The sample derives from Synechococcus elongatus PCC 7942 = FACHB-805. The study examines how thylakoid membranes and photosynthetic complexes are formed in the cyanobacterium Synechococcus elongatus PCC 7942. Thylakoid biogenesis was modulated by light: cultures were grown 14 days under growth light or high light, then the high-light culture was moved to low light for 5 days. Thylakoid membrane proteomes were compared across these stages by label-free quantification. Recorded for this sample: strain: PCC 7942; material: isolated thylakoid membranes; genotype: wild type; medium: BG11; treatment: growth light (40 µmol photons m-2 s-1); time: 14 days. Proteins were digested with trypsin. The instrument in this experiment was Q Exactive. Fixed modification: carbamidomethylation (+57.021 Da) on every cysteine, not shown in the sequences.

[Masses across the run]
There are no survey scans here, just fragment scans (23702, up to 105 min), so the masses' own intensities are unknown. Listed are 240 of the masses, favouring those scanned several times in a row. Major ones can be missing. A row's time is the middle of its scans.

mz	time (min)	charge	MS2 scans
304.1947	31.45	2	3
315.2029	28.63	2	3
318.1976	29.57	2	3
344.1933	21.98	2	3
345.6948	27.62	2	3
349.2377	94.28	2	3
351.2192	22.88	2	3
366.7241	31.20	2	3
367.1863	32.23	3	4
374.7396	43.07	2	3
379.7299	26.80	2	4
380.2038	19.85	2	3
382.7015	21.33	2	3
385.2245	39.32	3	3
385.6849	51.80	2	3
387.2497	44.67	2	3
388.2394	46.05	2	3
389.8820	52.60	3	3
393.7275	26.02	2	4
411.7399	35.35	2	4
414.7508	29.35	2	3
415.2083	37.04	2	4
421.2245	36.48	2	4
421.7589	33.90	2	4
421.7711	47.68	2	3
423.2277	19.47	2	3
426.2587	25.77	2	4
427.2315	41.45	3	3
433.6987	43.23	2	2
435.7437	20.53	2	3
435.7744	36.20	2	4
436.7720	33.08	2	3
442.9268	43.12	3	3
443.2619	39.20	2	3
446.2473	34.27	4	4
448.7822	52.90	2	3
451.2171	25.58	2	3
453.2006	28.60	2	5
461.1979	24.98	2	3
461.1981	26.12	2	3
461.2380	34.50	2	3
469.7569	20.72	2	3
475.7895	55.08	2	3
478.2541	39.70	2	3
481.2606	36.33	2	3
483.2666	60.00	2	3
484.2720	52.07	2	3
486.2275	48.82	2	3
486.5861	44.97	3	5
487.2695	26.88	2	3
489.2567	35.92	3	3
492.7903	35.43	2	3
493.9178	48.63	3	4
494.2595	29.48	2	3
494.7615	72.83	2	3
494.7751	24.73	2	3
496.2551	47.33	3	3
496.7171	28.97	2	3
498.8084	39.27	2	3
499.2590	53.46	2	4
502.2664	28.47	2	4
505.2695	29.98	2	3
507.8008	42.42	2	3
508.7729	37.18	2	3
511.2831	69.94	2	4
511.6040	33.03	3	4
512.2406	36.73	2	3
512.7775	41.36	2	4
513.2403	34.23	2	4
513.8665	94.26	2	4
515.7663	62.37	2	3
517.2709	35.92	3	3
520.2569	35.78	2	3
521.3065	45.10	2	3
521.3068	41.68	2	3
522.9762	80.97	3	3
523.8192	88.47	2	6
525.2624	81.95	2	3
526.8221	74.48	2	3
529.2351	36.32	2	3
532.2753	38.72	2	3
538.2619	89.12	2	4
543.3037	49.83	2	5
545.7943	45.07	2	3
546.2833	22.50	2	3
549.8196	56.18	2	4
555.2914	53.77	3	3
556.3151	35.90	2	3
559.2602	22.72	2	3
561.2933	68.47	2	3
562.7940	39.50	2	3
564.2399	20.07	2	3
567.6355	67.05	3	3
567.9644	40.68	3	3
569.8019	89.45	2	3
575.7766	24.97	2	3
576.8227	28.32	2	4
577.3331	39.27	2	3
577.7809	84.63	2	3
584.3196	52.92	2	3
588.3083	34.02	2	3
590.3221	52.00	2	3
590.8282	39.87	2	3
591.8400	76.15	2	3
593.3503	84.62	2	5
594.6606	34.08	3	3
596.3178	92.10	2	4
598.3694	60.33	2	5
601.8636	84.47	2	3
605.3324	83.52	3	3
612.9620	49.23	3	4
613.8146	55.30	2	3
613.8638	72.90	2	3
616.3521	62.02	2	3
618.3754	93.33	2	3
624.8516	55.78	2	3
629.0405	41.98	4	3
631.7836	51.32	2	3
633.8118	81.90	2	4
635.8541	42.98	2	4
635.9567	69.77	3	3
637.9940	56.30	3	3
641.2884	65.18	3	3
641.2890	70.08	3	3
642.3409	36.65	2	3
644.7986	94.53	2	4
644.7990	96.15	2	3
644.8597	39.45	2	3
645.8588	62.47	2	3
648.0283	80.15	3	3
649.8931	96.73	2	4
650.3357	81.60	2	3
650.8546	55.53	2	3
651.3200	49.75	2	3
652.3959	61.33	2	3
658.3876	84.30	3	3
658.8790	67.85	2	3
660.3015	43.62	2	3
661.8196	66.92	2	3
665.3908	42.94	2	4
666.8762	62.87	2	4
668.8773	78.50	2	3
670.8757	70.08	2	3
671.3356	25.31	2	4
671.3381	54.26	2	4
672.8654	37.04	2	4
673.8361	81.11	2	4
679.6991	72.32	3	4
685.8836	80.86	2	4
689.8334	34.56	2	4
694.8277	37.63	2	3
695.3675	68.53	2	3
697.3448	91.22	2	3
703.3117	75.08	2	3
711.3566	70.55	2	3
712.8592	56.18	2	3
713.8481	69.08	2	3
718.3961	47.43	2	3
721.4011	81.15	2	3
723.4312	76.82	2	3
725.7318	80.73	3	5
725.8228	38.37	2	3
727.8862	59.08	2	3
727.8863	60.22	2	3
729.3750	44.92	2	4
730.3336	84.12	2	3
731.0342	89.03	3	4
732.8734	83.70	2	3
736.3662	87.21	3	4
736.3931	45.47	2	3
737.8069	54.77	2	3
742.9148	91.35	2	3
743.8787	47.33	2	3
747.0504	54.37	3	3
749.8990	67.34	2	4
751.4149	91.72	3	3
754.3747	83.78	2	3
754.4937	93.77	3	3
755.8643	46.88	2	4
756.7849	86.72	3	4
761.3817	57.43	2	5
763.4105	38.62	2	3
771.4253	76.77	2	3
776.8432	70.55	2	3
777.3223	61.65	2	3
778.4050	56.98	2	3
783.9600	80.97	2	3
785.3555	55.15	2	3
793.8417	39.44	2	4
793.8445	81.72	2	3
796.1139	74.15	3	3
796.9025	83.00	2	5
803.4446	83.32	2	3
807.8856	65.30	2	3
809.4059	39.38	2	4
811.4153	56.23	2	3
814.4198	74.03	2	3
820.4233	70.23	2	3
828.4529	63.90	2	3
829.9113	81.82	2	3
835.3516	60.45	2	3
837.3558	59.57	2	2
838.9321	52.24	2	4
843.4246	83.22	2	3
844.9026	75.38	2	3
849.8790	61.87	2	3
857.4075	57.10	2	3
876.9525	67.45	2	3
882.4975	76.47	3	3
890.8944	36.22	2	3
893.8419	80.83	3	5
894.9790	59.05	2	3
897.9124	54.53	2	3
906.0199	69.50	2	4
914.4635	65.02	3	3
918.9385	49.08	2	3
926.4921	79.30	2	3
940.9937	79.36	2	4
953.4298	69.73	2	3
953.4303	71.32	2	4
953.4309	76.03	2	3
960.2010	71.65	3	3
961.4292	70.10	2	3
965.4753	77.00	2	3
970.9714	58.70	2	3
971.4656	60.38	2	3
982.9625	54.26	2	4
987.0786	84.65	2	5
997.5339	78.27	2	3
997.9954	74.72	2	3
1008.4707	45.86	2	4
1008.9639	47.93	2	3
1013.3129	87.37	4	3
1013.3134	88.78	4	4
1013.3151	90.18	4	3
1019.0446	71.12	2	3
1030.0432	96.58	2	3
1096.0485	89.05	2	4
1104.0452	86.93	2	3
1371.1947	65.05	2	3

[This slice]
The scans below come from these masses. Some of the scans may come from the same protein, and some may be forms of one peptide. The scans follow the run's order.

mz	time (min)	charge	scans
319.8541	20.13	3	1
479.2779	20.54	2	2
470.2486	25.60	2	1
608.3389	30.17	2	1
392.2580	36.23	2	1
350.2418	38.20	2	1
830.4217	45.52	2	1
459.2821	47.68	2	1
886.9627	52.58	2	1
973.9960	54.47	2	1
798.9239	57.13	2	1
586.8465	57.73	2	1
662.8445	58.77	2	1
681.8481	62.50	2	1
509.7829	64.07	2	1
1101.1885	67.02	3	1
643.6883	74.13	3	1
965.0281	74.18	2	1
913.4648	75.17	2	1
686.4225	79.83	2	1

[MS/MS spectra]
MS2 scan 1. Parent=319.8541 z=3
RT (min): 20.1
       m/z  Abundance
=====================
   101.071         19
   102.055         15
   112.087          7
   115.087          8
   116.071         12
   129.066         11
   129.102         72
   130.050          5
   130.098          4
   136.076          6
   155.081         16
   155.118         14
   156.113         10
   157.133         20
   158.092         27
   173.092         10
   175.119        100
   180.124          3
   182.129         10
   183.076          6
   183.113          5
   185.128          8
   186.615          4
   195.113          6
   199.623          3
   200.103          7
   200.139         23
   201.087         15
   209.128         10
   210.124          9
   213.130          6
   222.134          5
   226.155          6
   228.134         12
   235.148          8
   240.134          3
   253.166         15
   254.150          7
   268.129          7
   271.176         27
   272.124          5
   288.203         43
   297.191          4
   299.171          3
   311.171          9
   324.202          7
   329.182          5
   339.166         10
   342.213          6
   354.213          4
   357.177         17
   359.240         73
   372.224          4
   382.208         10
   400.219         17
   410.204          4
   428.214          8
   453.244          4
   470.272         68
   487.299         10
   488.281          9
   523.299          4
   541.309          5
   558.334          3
Annotated peaks:
y1	175.119
y2	288.203
y3	359.240
y3²⁺	180.124
y4	487.299
y5	558.334
b2	200.139
b3	271.176
b4	400.219
y1-NH3	158.092
y3-NH3	342.213
y4-NH3	470.272
y5-NH3	541.309
b2-H2O	182.129
b2-NH3	183.113
b3-H2O	253.166
b3-NH3	254.150
b4-H2O	382.208
b5-H2O	453.244
a4	372.224
internal AL-CO	157.133
internal AE-CO	173.092
internal AE-H2O	183.076
internal AL	185.128
internal AQ	200.103
internal AE	201.087
internal AEA	272.124
internal KAE-H2O	311.171
internal KAE	329.182
immonium Q	101.071
immonium E	102.055
immonium R-NH3	112.087
Proposed peptides:
1. AKAEAQALR [0.99]
Source protein: Membrane protein of uknown function UCP014873 (Synpcc7942_0096, Q31S41)

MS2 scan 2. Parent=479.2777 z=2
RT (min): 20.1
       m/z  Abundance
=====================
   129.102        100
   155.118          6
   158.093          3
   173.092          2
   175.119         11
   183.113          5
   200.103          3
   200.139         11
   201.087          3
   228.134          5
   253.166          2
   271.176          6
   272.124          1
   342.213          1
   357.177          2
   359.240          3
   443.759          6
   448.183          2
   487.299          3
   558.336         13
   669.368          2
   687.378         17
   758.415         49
The same neutral mass as scan 1, at another charge and at about the same time. Recurring here: that scan's b2, b3, y1, y3, y4 and y5.
Annotated peaks:
y1	175.119
y3	359.240
y4	487.299
y5	558.336
y6	687.378
y7	758.415
y8²⁺	443.759
b2	200.139
b3	271.176
y1-NH3	158.093
y3-NH3	342.213
y6-H2O	669.368
b2-NH3	183.113
b3-H2O	253.166
internal AE-CO	173.092
internal AQ	200.103
internal AE	201.087
internal AEA	272.124
Proposed peptides:
1. AKAEAQALR [0.99]
Source protein: Membrane protein of uknown function UCP014873 (Synpcc7942_0096, Q31S41)

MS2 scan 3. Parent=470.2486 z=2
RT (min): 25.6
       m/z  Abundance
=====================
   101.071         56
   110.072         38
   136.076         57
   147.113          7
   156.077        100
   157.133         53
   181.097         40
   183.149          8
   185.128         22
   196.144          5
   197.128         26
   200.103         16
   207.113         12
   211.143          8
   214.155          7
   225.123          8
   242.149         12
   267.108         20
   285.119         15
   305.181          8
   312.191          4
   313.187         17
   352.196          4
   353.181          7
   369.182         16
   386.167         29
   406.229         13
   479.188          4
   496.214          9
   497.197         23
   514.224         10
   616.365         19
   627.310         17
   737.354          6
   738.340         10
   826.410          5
Annotated peaks:
y1	156.077
y2	285.119
y3	386.167
y4	514.224
y5	627.310
y7	826.410
b2	185.128
b3	313.187
y2-H2O	267.108
y4-H2O	496.214
y4-NH3	497.197
y6-H2O	737.354
y6-NH3	738.340
y6-H2O²⁺	369.182
a2	157.133
internal AQ	200.103
internal QL-CO	214.155
internal QL	242.149
immonium Q	101.071
immonium H	110.072
Proposed peptides:
1. LAQLQTEH [0.99]
Source protein: Membrane protein of uknown function UCP014873 (Synpcc7942_0096, Q31S41)

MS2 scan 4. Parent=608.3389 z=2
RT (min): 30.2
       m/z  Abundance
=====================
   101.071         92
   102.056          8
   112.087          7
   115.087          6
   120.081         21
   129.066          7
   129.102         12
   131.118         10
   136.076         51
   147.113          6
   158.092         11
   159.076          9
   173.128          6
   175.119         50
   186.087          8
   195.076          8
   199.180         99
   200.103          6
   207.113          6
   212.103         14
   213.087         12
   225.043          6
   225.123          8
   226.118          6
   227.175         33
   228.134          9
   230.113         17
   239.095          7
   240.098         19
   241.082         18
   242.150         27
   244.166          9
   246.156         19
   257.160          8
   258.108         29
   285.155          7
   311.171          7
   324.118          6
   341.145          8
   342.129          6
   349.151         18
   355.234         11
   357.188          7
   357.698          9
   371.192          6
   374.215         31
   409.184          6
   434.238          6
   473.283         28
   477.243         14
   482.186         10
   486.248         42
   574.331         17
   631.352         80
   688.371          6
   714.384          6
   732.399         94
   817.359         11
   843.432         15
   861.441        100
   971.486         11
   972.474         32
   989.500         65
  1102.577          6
Annotated peaks:
y1	175.119
y2	246.156
y3	374.215
y4	473.283
y5	574.331
y6	631.352
y7	732.399
y8	861.441
y9	989.500
y10	1102.577
b2	227.175
b3	355.234
y1-NH3	158.092
y3-NH3	357.188
y7-H2O	714.384
y7-H2O²⁺	357.698
y8-H2O	843.432
y9-H2O	971.486
y9-NH3	972.474
y9-H2O²⁺	486.248
a2	199.180
internal TG	159.076
internal QA	200.103
internal VQ	228.134
internal QE-CO	230.113
internal QE-H2O	240.098
internal LQ	242.150
internal QE	258.108
internal LQE	371.192
immonium Q	101.071
immonium E	102.056
immonium R-NH3	112.087
Proposed peptides:
1. LLQETGTVQAR [0.99]
Source protein: Elongation factor 4 (lepA, Q31R08)

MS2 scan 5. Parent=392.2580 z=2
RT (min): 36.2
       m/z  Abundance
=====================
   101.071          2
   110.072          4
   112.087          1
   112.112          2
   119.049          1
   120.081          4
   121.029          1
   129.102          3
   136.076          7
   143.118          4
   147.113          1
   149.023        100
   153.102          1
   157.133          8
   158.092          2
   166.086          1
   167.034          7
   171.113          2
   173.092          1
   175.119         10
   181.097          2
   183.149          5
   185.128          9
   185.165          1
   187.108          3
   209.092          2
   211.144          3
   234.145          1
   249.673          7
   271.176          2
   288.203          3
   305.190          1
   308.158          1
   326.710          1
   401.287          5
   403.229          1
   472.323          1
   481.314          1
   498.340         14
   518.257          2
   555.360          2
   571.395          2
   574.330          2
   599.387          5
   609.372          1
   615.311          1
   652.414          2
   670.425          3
Annotated peaks:
y1	175.119
y2	288.203
y3	401.287
y4	498.340
y4²⁺	249.673
y5	599.387
y6	670.425
b2	185.128
y1-NH3	158.092
y2-NH3	271.176
y4-NH3	481.314
y6-H2O	652.414
y6-H2O²⁺	326.710
a2	157.133
immonium R-NH3	112.087
Proposed peptides:
1. LATPIIR [0.99]
Source protein: Uncharacterized protein (SEA0021, Q935X5)

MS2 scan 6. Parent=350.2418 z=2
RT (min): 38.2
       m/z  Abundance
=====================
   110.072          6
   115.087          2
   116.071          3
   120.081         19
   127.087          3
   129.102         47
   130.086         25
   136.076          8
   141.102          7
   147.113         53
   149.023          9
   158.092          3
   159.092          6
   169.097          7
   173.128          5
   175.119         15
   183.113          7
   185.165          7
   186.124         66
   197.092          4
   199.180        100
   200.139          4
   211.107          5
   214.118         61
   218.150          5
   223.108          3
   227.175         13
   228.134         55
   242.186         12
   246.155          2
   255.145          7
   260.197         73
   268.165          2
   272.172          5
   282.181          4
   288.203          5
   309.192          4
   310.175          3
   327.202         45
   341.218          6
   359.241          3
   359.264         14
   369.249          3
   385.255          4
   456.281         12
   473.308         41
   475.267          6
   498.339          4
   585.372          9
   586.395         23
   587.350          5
Annotated peaks: no ion series assigned
Proposed peptides: no peptide assigned

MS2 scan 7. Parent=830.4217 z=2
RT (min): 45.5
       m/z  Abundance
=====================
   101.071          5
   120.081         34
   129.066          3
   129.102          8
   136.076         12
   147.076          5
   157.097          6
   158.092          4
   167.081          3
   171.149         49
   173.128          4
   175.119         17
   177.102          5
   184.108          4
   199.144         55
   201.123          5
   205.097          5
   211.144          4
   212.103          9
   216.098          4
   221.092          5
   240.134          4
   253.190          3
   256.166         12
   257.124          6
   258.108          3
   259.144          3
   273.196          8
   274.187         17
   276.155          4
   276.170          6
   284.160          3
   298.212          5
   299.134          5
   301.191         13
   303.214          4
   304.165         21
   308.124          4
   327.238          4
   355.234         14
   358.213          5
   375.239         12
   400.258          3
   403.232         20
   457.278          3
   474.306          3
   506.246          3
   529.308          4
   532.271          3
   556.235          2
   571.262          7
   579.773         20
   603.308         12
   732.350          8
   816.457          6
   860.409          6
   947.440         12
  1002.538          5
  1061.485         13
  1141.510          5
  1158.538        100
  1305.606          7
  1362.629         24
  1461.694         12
Annotated peaks:
y1	175.119
y2	274.187
y3	403.232
y4	532.271
y5	603.308
y6	732.350
y7	860.409
y8	947.440
y9	1061.485
y10	1158.538
y10²⁺	579.773
y11	1305.606
y12	1362.629
y13	1461.694
b2	199.144
b3	298.212
b4	355.234
y1-NH3	158.092
y10-NH3	1141.510
y10-NH3²⁺	571.262
a2	171.149
a4	327.238
internal VG-CO	129.102
internal VG	157.097
internal GF-CO	177.102
internal PN-CO	184.108
internal GF	205.097
internal PN	212.103
internal SQ	216.098
internal VVG	256.166
internal QE	258.108
internal PNS	299.134
internal VGF	304.165
internal PNSQE	556.235
immonium Q	101.071
immonium F	120.081
Proposed peptides:
1. VVVGFPNSQEAEEVR [0.99]
Source protein: Membrane protein of uknown function UCP014873 (Synpcc7942_0096, Q31S41)

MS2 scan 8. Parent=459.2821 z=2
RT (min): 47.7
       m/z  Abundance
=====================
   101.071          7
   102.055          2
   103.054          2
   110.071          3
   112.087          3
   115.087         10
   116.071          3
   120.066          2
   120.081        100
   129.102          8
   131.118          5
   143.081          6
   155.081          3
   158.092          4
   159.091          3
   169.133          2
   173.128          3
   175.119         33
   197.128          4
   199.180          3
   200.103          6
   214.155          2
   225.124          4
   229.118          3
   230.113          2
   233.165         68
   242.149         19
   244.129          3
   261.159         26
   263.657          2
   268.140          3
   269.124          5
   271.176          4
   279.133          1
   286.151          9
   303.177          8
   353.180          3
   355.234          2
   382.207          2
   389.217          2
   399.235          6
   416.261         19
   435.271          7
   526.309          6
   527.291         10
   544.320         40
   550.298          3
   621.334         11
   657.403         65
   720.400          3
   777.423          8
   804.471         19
Annotated peaks:
y1	175.119
y2	303.177
y3	416.261
y4	544.320
y5	657.403
y6	804.471
b2	261.159
y1-NH3	158.092
y2-NH3	286.151
y3-NH3	399.235
y4-H2O	526.309
y4-NH3	527.291
a2	233.165
internal IQ-CO	214.155
internal IQ	242.149
internal IQL	355.234
internal FIQ	389.217
immonium Q	101.071
immonium R-NH3	112.087
immonium F	120.081
Proposed peptides:
1. LFIQLQR [0.99]
Source protein: Transport permease protein (Synpcc7942_2149, Q31L90)

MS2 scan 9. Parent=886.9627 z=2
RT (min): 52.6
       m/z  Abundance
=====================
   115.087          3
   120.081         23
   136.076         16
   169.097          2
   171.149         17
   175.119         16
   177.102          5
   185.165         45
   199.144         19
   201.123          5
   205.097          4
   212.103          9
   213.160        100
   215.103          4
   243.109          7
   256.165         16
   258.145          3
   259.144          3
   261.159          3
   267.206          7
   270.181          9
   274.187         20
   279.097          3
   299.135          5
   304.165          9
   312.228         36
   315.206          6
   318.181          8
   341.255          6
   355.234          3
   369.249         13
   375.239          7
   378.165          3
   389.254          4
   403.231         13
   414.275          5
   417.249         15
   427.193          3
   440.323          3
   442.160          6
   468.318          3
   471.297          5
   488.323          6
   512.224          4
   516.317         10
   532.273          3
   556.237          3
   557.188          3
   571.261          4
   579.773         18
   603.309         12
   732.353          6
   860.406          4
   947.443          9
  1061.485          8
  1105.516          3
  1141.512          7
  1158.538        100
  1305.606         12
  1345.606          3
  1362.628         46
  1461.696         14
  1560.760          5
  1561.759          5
Compared with scan 7, the neutral mass is about 113.08 Da heavier. Recurring here: that scan's y7, y8, y9, y10, y10²⁺, y11, y12 and y13. Shifted by that mass: that scan's b2 to 312.228 (b3 here), b4 to 468.318 (b5 here).
Annotated peaks:
y1	175.119
y2	274.187
y3	403.231
y4	532.273
y5	603.309
y6	732.353
y7	860.406
y8	947.443
y9	1061.485
y10	1158.538
y10²⁺	579.773
y11	1305.606
y12	1362.628
y13	1461.696
y14	1560.760
b2	213.160
b3	312.228
b5	468.318
y10-NH3	1141.512
y10-NH3²⁺	571.261
y12-NH3	1345.606
a2	185.165
a5	440.323
internal VV-CO	171.149
internal GF-CO	177.102
internal VV	199.144
internal GF	205.097
internal PN	212.103
internal VVG	256.165
internal PNS	299.135
internal VGF	304.165
internal VVVG	355.234
internal PNSQ	427.193
internal PNSQE	556.237
immonium F	120.081
y14 isotope	1561.759
Proposed peptides:
1. LVVVGFPNSQEAEEVR [0.99]
Source protein: Membrane protein of uknown function UCP014873 (Synpcc7942_0096, Q31S41)

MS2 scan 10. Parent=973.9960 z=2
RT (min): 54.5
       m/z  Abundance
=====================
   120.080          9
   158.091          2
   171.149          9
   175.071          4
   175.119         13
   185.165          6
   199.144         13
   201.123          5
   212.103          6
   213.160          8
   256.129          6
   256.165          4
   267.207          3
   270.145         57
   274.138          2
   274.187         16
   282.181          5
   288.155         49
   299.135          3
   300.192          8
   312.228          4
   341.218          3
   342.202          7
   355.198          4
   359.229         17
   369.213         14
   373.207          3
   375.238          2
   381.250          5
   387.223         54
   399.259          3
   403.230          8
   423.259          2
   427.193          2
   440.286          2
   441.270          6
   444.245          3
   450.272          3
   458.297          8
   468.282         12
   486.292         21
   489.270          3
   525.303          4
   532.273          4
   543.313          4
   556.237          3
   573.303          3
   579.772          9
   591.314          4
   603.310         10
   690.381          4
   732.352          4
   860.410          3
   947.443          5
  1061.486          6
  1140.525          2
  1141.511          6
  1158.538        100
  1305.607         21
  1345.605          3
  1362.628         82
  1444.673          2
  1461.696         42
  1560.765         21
Relative to scan 9, this peptide measures about 174.07 Da heavier. Recurring here: that scan's y8, y9, y10, y10²⁺, y11, y12, y13 and y14. Moved by the same mass: that scan's b2 to 387.223 (b4 here), b3 to 486.292 (b5 here).
Annotated peaks:
y1	175.119
y2	274.187
y3	403.230
y4	532.273
y5	603.310
y6	732.352
y7	860.410
y8	947.443
y9	1061.486
y10	1158.538
y10²⁺	579.772
y11	1305.607
y12	1362.628
y13	1461.696
y14	1560.765
b2	175.071
b3	288.155
b4	387.223
b5	486.292
y1-NH3	158.091
y10-H2O	1140.525
y10-NH3	1141.511
y12-NH3	1345.605
y13-NH3	1444.673
b3-H2O	270.145
b4-H2O	369.213
b5-H2O	468.282
a4	359.229
a5	458.297
internal VV-CO	171.149
internal LV-CO	185.165
internal VV	199.144
internal SL	201.123
internal PN	212.103
internal LV	213.160
internal VVG	256.165
internal SLV-H2O	282.181
internal PNS	299.135
internal SLV	300.192
internal LVV	312.228
internal SLVV	399.259
internal PNSQ	427.193
internal PNSQE	556.237
immonium F	120.080
Proposed peptides:
1. SSLVVVGFPNSQEAEEVR [0.99]
Source protein: Membrane protein of uknown function UCP014873 (Synpcc7942_0096, Q31S41)

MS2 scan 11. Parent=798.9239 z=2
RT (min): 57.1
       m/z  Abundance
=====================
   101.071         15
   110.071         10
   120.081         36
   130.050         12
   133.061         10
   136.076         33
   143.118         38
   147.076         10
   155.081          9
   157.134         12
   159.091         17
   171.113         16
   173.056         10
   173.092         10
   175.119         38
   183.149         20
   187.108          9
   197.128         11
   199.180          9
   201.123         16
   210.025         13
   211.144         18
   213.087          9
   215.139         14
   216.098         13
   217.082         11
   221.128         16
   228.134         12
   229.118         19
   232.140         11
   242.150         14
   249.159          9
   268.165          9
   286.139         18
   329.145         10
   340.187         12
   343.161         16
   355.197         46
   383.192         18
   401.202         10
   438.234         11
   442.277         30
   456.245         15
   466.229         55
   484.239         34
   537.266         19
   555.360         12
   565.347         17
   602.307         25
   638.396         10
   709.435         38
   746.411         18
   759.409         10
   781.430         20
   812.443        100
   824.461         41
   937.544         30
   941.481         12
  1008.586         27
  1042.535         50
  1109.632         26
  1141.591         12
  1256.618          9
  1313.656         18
Annotated peaks:
y1	175.119
y5	602.307
y7	812.443
y8	941.481
y9	1042.535
y10	1141.591
y11	1256.618
y12	1313.656
b2	171.113
b5	456.245
b5-H2O	438.234
a2	143.118
internal GIG	228.134
internal PVA	268.165
internal IGD	286.139
internal EPL	340.187
internal GIGD	343.161
Proposed peptides:
1. LGIGDVTEPLPVACR [0.99]
Source protein: LL-diaminopimelate aminotransferase (dapL, Q31PY6)

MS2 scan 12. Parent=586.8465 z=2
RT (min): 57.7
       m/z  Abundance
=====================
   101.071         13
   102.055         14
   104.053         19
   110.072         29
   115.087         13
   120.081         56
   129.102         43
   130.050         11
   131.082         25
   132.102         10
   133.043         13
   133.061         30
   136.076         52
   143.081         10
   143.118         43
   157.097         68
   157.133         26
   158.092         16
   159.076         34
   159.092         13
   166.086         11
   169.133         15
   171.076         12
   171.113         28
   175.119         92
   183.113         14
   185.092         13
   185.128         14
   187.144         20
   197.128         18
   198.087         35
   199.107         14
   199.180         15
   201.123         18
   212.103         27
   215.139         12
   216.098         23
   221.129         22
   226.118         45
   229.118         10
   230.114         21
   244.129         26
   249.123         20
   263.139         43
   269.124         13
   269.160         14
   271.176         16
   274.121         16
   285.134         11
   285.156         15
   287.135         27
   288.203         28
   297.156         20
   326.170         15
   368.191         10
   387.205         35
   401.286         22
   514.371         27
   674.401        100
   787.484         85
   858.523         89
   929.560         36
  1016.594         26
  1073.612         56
Annotated peaks:
y1	175.119
y2	288.203
y3	401.286
y4	514.371
y5	674.401
y6	787.484
y7	858.523
y8	929.560
y9	1016.594
y10	1073.612
b2	157.097
b3	244.129
y1-NH3	158.092
y2-NH3	271.176
b3-H2O	226.118
b4-H2O	297.156
b5-H2O	368.191
a2	129.102
internal AA-CO	115.087
internal SA-CO	131.082
internal AA	143.081
internal AL-CO	157.133
internal SA	159.076
internal AL	185.128
internal GSA-H2O	198.087
internal SAA-H2O	212.103
internal GSA	216.098
internal SAA	230.114
internal LC	274.121
internal GSAA	287.135
internal LCL	387.205
immonium C(cam)	133.043
Proposed peptides:
1. VGSAALCLLIR [0.99]
Source protein: Membrane protein of uknown function UCP014873 (Synpcc7942_0096, Q31S41)

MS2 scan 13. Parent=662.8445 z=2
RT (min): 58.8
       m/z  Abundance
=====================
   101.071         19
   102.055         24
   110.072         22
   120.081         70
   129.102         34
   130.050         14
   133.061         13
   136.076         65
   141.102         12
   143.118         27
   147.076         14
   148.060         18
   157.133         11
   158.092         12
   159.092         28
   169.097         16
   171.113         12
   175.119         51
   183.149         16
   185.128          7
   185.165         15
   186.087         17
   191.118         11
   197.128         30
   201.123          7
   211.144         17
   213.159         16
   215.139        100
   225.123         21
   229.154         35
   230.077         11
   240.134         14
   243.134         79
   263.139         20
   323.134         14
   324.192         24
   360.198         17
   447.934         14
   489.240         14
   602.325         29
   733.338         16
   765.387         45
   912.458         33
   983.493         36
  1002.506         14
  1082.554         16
Annotated peaks:
y1	175.119
y3	360.198
y4	489.240
y5	602.325
y6	765.387
y7	912.458
y8	983.493
y9	1082.554
b2	243.134
y1-NH3	158.092
b2-H2O	225.123
b3-H2O	324.192
a1	102.055
a2	215.139
internal VA-CO	143.118
internal VA	171.113
internal LV-CO	185.165
internal NA	186.087
internal LV	213.159
immonium F	120.081
immonium Y	136.076
Proposed peptides:
1. ELVAFYLENAR [0.90]
Source protein: LL-diaminopimelate aminotransferase (dapL, Q31PY6)

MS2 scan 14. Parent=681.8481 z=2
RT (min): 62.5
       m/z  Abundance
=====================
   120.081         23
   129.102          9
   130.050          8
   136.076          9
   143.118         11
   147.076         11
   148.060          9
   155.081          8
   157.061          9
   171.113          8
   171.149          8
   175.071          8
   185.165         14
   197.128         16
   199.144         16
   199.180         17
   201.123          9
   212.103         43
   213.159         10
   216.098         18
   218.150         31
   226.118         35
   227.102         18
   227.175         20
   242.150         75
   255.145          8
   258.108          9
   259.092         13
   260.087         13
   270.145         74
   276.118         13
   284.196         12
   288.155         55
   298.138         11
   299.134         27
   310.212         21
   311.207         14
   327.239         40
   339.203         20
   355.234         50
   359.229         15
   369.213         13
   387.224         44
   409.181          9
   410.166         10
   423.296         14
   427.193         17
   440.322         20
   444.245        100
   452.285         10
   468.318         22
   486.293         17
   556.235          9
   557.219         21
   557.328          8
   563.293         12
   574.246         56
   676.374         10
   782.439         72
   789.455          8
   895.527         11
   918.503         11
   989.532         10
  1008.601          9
Compared with scan 10, the neutral mass is about 584.30 Da lighter. Recurring here: that scan's b2, b3, b4 and b5. Moved by the same mass: scan 10's y6 to 148.060 (y1 here), y7 to 276.118 (y2 here), y10 to 574.246 (y5 here).
Annotated peaks:
y1	148.060
y2	276.118
y5	574.246
b2	175.071
b3	288.155
b4	387.224
b5	486.293
b8	789.455
y1-H2O	130.050
y2-H2O	258.108
y2-NH3	259.092
y5-H2O	556.235
y5-NH3	557.219
b2-H2O	157.061
b3-H2O	270.145
b4-H2O	369.213
a2	147.076
a4	359.229
internal PNS	299.134
internal VVVG	355.234
internal PNSQ	427.193
immonium F	120.081
Proposed peptides:
1. SSLVVVGFPNSQE [0.99]
Source protein: Membrane protein of uknown function UCP014873 (Synpcc7942_0096, Q31S41)

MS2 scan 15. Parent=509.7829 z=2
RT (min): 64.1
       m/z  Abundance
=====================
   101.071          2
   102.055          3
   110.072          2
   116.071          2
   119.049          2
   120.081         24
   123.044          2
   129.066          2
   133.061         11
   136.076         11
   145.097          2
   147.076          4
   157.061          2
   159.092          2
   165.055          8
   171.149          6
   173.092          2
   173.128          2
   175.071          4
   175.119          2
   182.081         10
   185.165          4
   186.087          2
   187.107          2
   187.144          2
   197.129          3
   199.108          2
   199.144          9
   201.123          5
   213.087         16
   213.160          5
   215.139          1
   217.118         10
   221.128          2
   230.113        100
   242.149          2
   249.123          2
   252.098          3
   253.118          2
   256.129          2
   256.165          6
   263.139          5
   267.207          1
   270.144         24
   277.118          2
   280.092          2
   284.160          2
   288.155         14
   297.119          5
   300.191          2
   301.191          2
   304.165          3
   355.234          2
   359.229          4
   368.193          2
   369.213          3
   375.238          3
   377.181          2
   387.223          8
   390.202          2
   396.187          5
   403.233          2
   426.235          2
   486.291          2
Relative to scan 14, the neutral mass is about 344.13 Da lighter. Recurring here: that scan's b2, b3, b4 and b5. Moved by the same mass: scan 14's y5 to 230.113 (y2 here).
Annotated peaks:
y1	133.061
y2	230.113
y3	377.181
b2	175.071
b3	288.155
b4	387.223
b5	486.291
y2-NH3	213.087
b2-H2O	157.061
b3-H2O	270.144
b4-H2O	369.213
a2	147.076
a4	359.229
internal VV-CO	171.149
internal SL-CO	173.128
internal LV-CO	185.165
internal VV	199.144
internal SL	201.123
internal LV	213.160
internal VVG	256.165
internal SLV	300.191
internal VGF	304.165
internal VVVG	355.234
internal VVGF	403.233
immonium F	120.081
Proposed peptides:
1. SSLVVVGFPN [0.99]
Source protein: Membrane protein of uknown function UCP014873 (Synpcc7942_0096, Q31S41)

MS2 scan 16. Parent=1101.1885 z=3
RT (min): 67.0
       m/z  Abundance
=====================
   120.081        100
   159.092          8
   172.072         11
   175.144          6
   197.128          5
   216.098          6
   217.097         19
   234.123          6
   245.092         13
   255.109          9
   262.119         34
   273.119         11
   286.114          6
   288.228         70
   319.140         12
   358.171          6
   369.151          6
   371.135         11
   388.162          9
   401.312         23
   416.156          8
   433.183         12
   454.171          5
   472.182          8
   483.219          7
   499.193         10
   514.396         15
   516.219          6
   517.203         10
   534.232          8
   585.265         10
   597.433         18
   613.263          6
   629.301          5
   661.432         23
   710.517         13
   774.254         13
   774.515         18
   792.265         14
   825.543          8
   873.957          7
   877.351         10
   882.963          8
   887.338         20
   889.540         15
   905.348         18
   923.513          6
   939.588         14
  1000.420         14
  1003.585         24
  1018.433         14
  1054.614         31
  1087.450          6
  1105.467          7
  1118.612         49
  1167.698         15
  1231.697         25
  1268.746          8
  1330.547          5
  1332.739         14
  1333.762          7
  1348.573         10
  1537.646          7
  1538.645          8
Annotated peaks: no ion series assigned
Proposed peptides: unidentified

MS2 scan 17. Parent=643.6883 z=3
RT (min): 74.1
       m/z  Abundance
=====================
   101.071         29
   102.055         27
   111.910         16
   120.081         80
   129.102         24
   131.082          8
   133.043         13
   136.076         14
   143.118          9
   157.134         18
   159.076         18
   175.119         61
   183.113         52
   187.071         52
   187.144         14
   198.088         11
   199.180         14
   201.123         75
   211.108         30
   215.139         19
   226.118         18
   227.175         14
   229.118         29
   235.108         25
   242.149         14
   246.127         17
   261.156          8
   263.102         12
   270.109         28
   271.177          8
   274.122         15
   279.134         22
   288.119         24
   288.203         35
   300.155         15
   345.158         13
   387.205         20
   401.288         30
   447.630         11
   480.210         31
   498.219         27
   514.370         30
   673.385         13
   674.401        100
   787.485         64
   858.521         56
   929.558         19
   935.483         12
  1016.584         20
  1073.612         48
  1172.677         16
Relative to scan 12, the neutral mass is about 756.36 Da heavier. Recurring here: scan 12's y3, y4, y5, y6, y7, y8, y9 and y10.
Annotated peaks:
y1	175.119
y2	288.203
y3	401.288
y4	514.370
y5	674.401
y6	787.485
y7	858.521
y8	929.558
y9	1016.584
y10	1073.612
y11	1172.677
b2	229.118
y2-NH3	271.177
b2-H2O	211.108
b5-H2O	498.219
a1	102.055
a2	201.123
internal SA-CO	131.082
internal SA	159.076
internal GE	187.071
internal TL-CO	187.144
internal LL-CO	199.180
internal TL	215.139
internal LL	227.175
internal LQ	242.149
internal LC-CO	246.127
internal GET-H2O	270.109
internal LC	274.122
internal GET	288.119
internal ALC	345.158
internal LCL	387.205
immonium Q	101.071
immonium C(cam)	133.043
Proposed peptides:
1. EVGETLQVGSAALCLLIR [0.99]
Source protein: Membrane protein of uknown function UCP014873 (Synpcc7942_0096, Q31S41)

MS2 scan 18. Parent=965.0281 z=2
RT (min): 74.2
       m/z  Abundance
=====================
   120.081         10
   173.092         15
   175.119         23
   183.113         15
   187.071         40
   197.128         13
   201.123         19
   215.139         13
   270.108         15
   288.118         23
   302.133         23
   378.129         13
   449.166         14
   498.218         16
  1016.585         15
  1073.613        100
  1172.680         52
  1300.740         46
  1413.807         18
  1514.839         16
The same neutral mass as scan 17, in a different charge state and at about the same time. The peaks in common include scan 17's y1, y9, y10 and y11.
Annotated peaks:
y1	175.119
y9	1016.585
y10	1073.613
y11	1172.680
y12	1300.740
b5-H2O	498.218
a2	201.123
internal GE	187.071
internal TL-H2O	197.128
internal TL	215.139
internal GET-H2O	270.108
internal GET	288.118
Proposed peptides:
1. EVGETLQVGSAALCLLIR [0.90]
Source protein: Membrane protein of uknown function UCP014873 (Synpcc7942_0096, Q31S41)

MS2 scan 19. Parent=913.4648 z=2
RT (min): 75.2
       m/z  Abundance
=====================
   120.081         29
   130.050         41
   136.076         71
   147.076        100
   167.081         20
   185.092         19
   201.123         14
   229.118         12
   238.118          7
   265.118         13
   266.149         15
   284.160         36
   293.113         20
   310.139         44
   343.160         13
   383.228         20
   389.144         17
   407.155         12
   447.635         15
Annotated peaks:
y1	147.076
y2	310.139
b2	293.113
b3	407.155
y1-NH3	130.050
b3-H2O	389.144
a2	265.118
internal PS-H2O	167.081
internal PS	185.092
internal LD-CO	201.123
internal LD	229.118
internal PSV-H2O	266.149
internal PSV	284.160
internal NLD	343.160
internal PSVV	383.228
immonium Y	136.076
Proposed peptides:
1. EYNLDLITTAPSVVYQ [0.55]
Source protein: Elongation factor 4 (lepA, Q31R08), if the peptide is right

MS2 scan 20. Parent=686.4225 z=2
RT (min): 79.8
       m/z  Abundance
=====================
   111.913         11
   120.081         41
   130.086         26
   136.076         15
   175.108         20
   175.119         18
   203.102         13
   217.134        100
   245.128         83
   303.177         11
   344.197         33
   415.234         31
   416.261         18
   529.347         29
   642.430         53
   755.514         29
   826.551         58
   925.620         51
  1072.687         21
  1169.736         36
Annotated peaks:
y1	175.119
y3	303.177
y4	416.261
y5	529.347
y6	642.430
y7	755.514
y8	826.551
y9	925.620
y10	1072.687
y11	1169.736
b2	203.102
a2	175.108
internal PF-CO	217.134
internal PF	245.128
internal PFV	344.197
internal PFVA	415.234
immonium F	120.081
Proposed peptides:
1. TTPFVAILLLAGR [0.99]
Source protein: Permease protein of sugar ABC transporter (Synpcc7942_0949, Q31PP0)

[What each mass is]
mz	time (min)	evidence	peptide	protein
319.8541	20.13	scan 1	AKAEAQALR	Membrane protein of uknown function UCP014873 (Q31S41)
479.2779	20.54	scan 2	AKAEAQALR	Membrane protein of uknown function UCP014873 (Q31S41)
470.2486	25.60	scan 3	LAQLQTEH	Membrane protein of uknown function UCP014873 (Q31S41)
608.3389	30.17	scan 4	LLQETGTVQAR	lepA
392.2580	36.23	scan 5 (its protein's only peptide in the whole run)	LATPIIR	Uncharacterized protein (Q935X5) (rests on one peptide)
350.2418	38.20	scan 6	unknown	-
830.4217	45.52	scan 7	VVVGFPNSQEAEEVR	Membrane protein of uknown function UCP014873 (Q31S41)
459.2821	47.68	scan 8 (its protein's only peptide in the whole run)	LFIQLQR	Transport permease protein (Q31L90) (rests on one peptide)
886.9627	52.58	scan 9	LVVVGFPNSQEAEEVR	Membrane protein of uknown function UCP014873 (Q31S41)
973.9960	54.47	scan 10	SSLVVVGFPNSQEAEEVR	Membrane protein of uknown function UCP014873 (Q31S41)
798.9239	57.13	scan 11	LGIGDVTEPLPVACR	dapL
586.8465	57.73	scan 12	VGSAALCLLIR	Membrane protein of uknown function UCP014873 (Q31S41)
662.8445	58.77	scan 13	ELVAFYLENAR	dapL
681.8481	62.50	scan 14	SSLVVVGFPNSQE	Membrane protein of uknown function UCP014873 (Q31S41)
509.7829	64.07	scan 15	SSLVVVGFPN	Membrane protein of uknown function UCP014873 (Q31S41)
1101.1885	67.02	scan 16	unknown	-
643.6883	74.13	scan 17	EVGETLQVGSAALCLLIR	Membrane protein of uknown function UCP014873 (Q31S41)
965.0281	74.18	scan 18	EVGETLQVGSAALCLLIR	Membrane protein of uknown function UCP014873 (Q31S41)
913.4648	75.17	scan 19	EYNLDLITTAPSVVYQ (uncertain)	lepA, if the peptide is right
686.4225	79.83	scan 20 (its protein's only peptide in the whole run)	TTPFVAILLLAGR	Permease protein of sugar ABC transporter (Q31PP0) (rests on one peptide)

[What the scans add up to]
- Scans 1, 2, 3, 7, 9, 10, 12, 14, 15, 17 and 18: 9 peptides of Membrane protein of uknown function UCP014873 (Synpcc7942_0096, Q31S41). These scans cover residues 2-19, 22-29, 106-123 and 163-171 of its 173 residues.
- Scans 11 and 13: 2 peptides of LL-diaminopimelate aminotransferase (dapL, Q31PY6). These scans cover residues 39-53 and 316-326 of its 411 residues.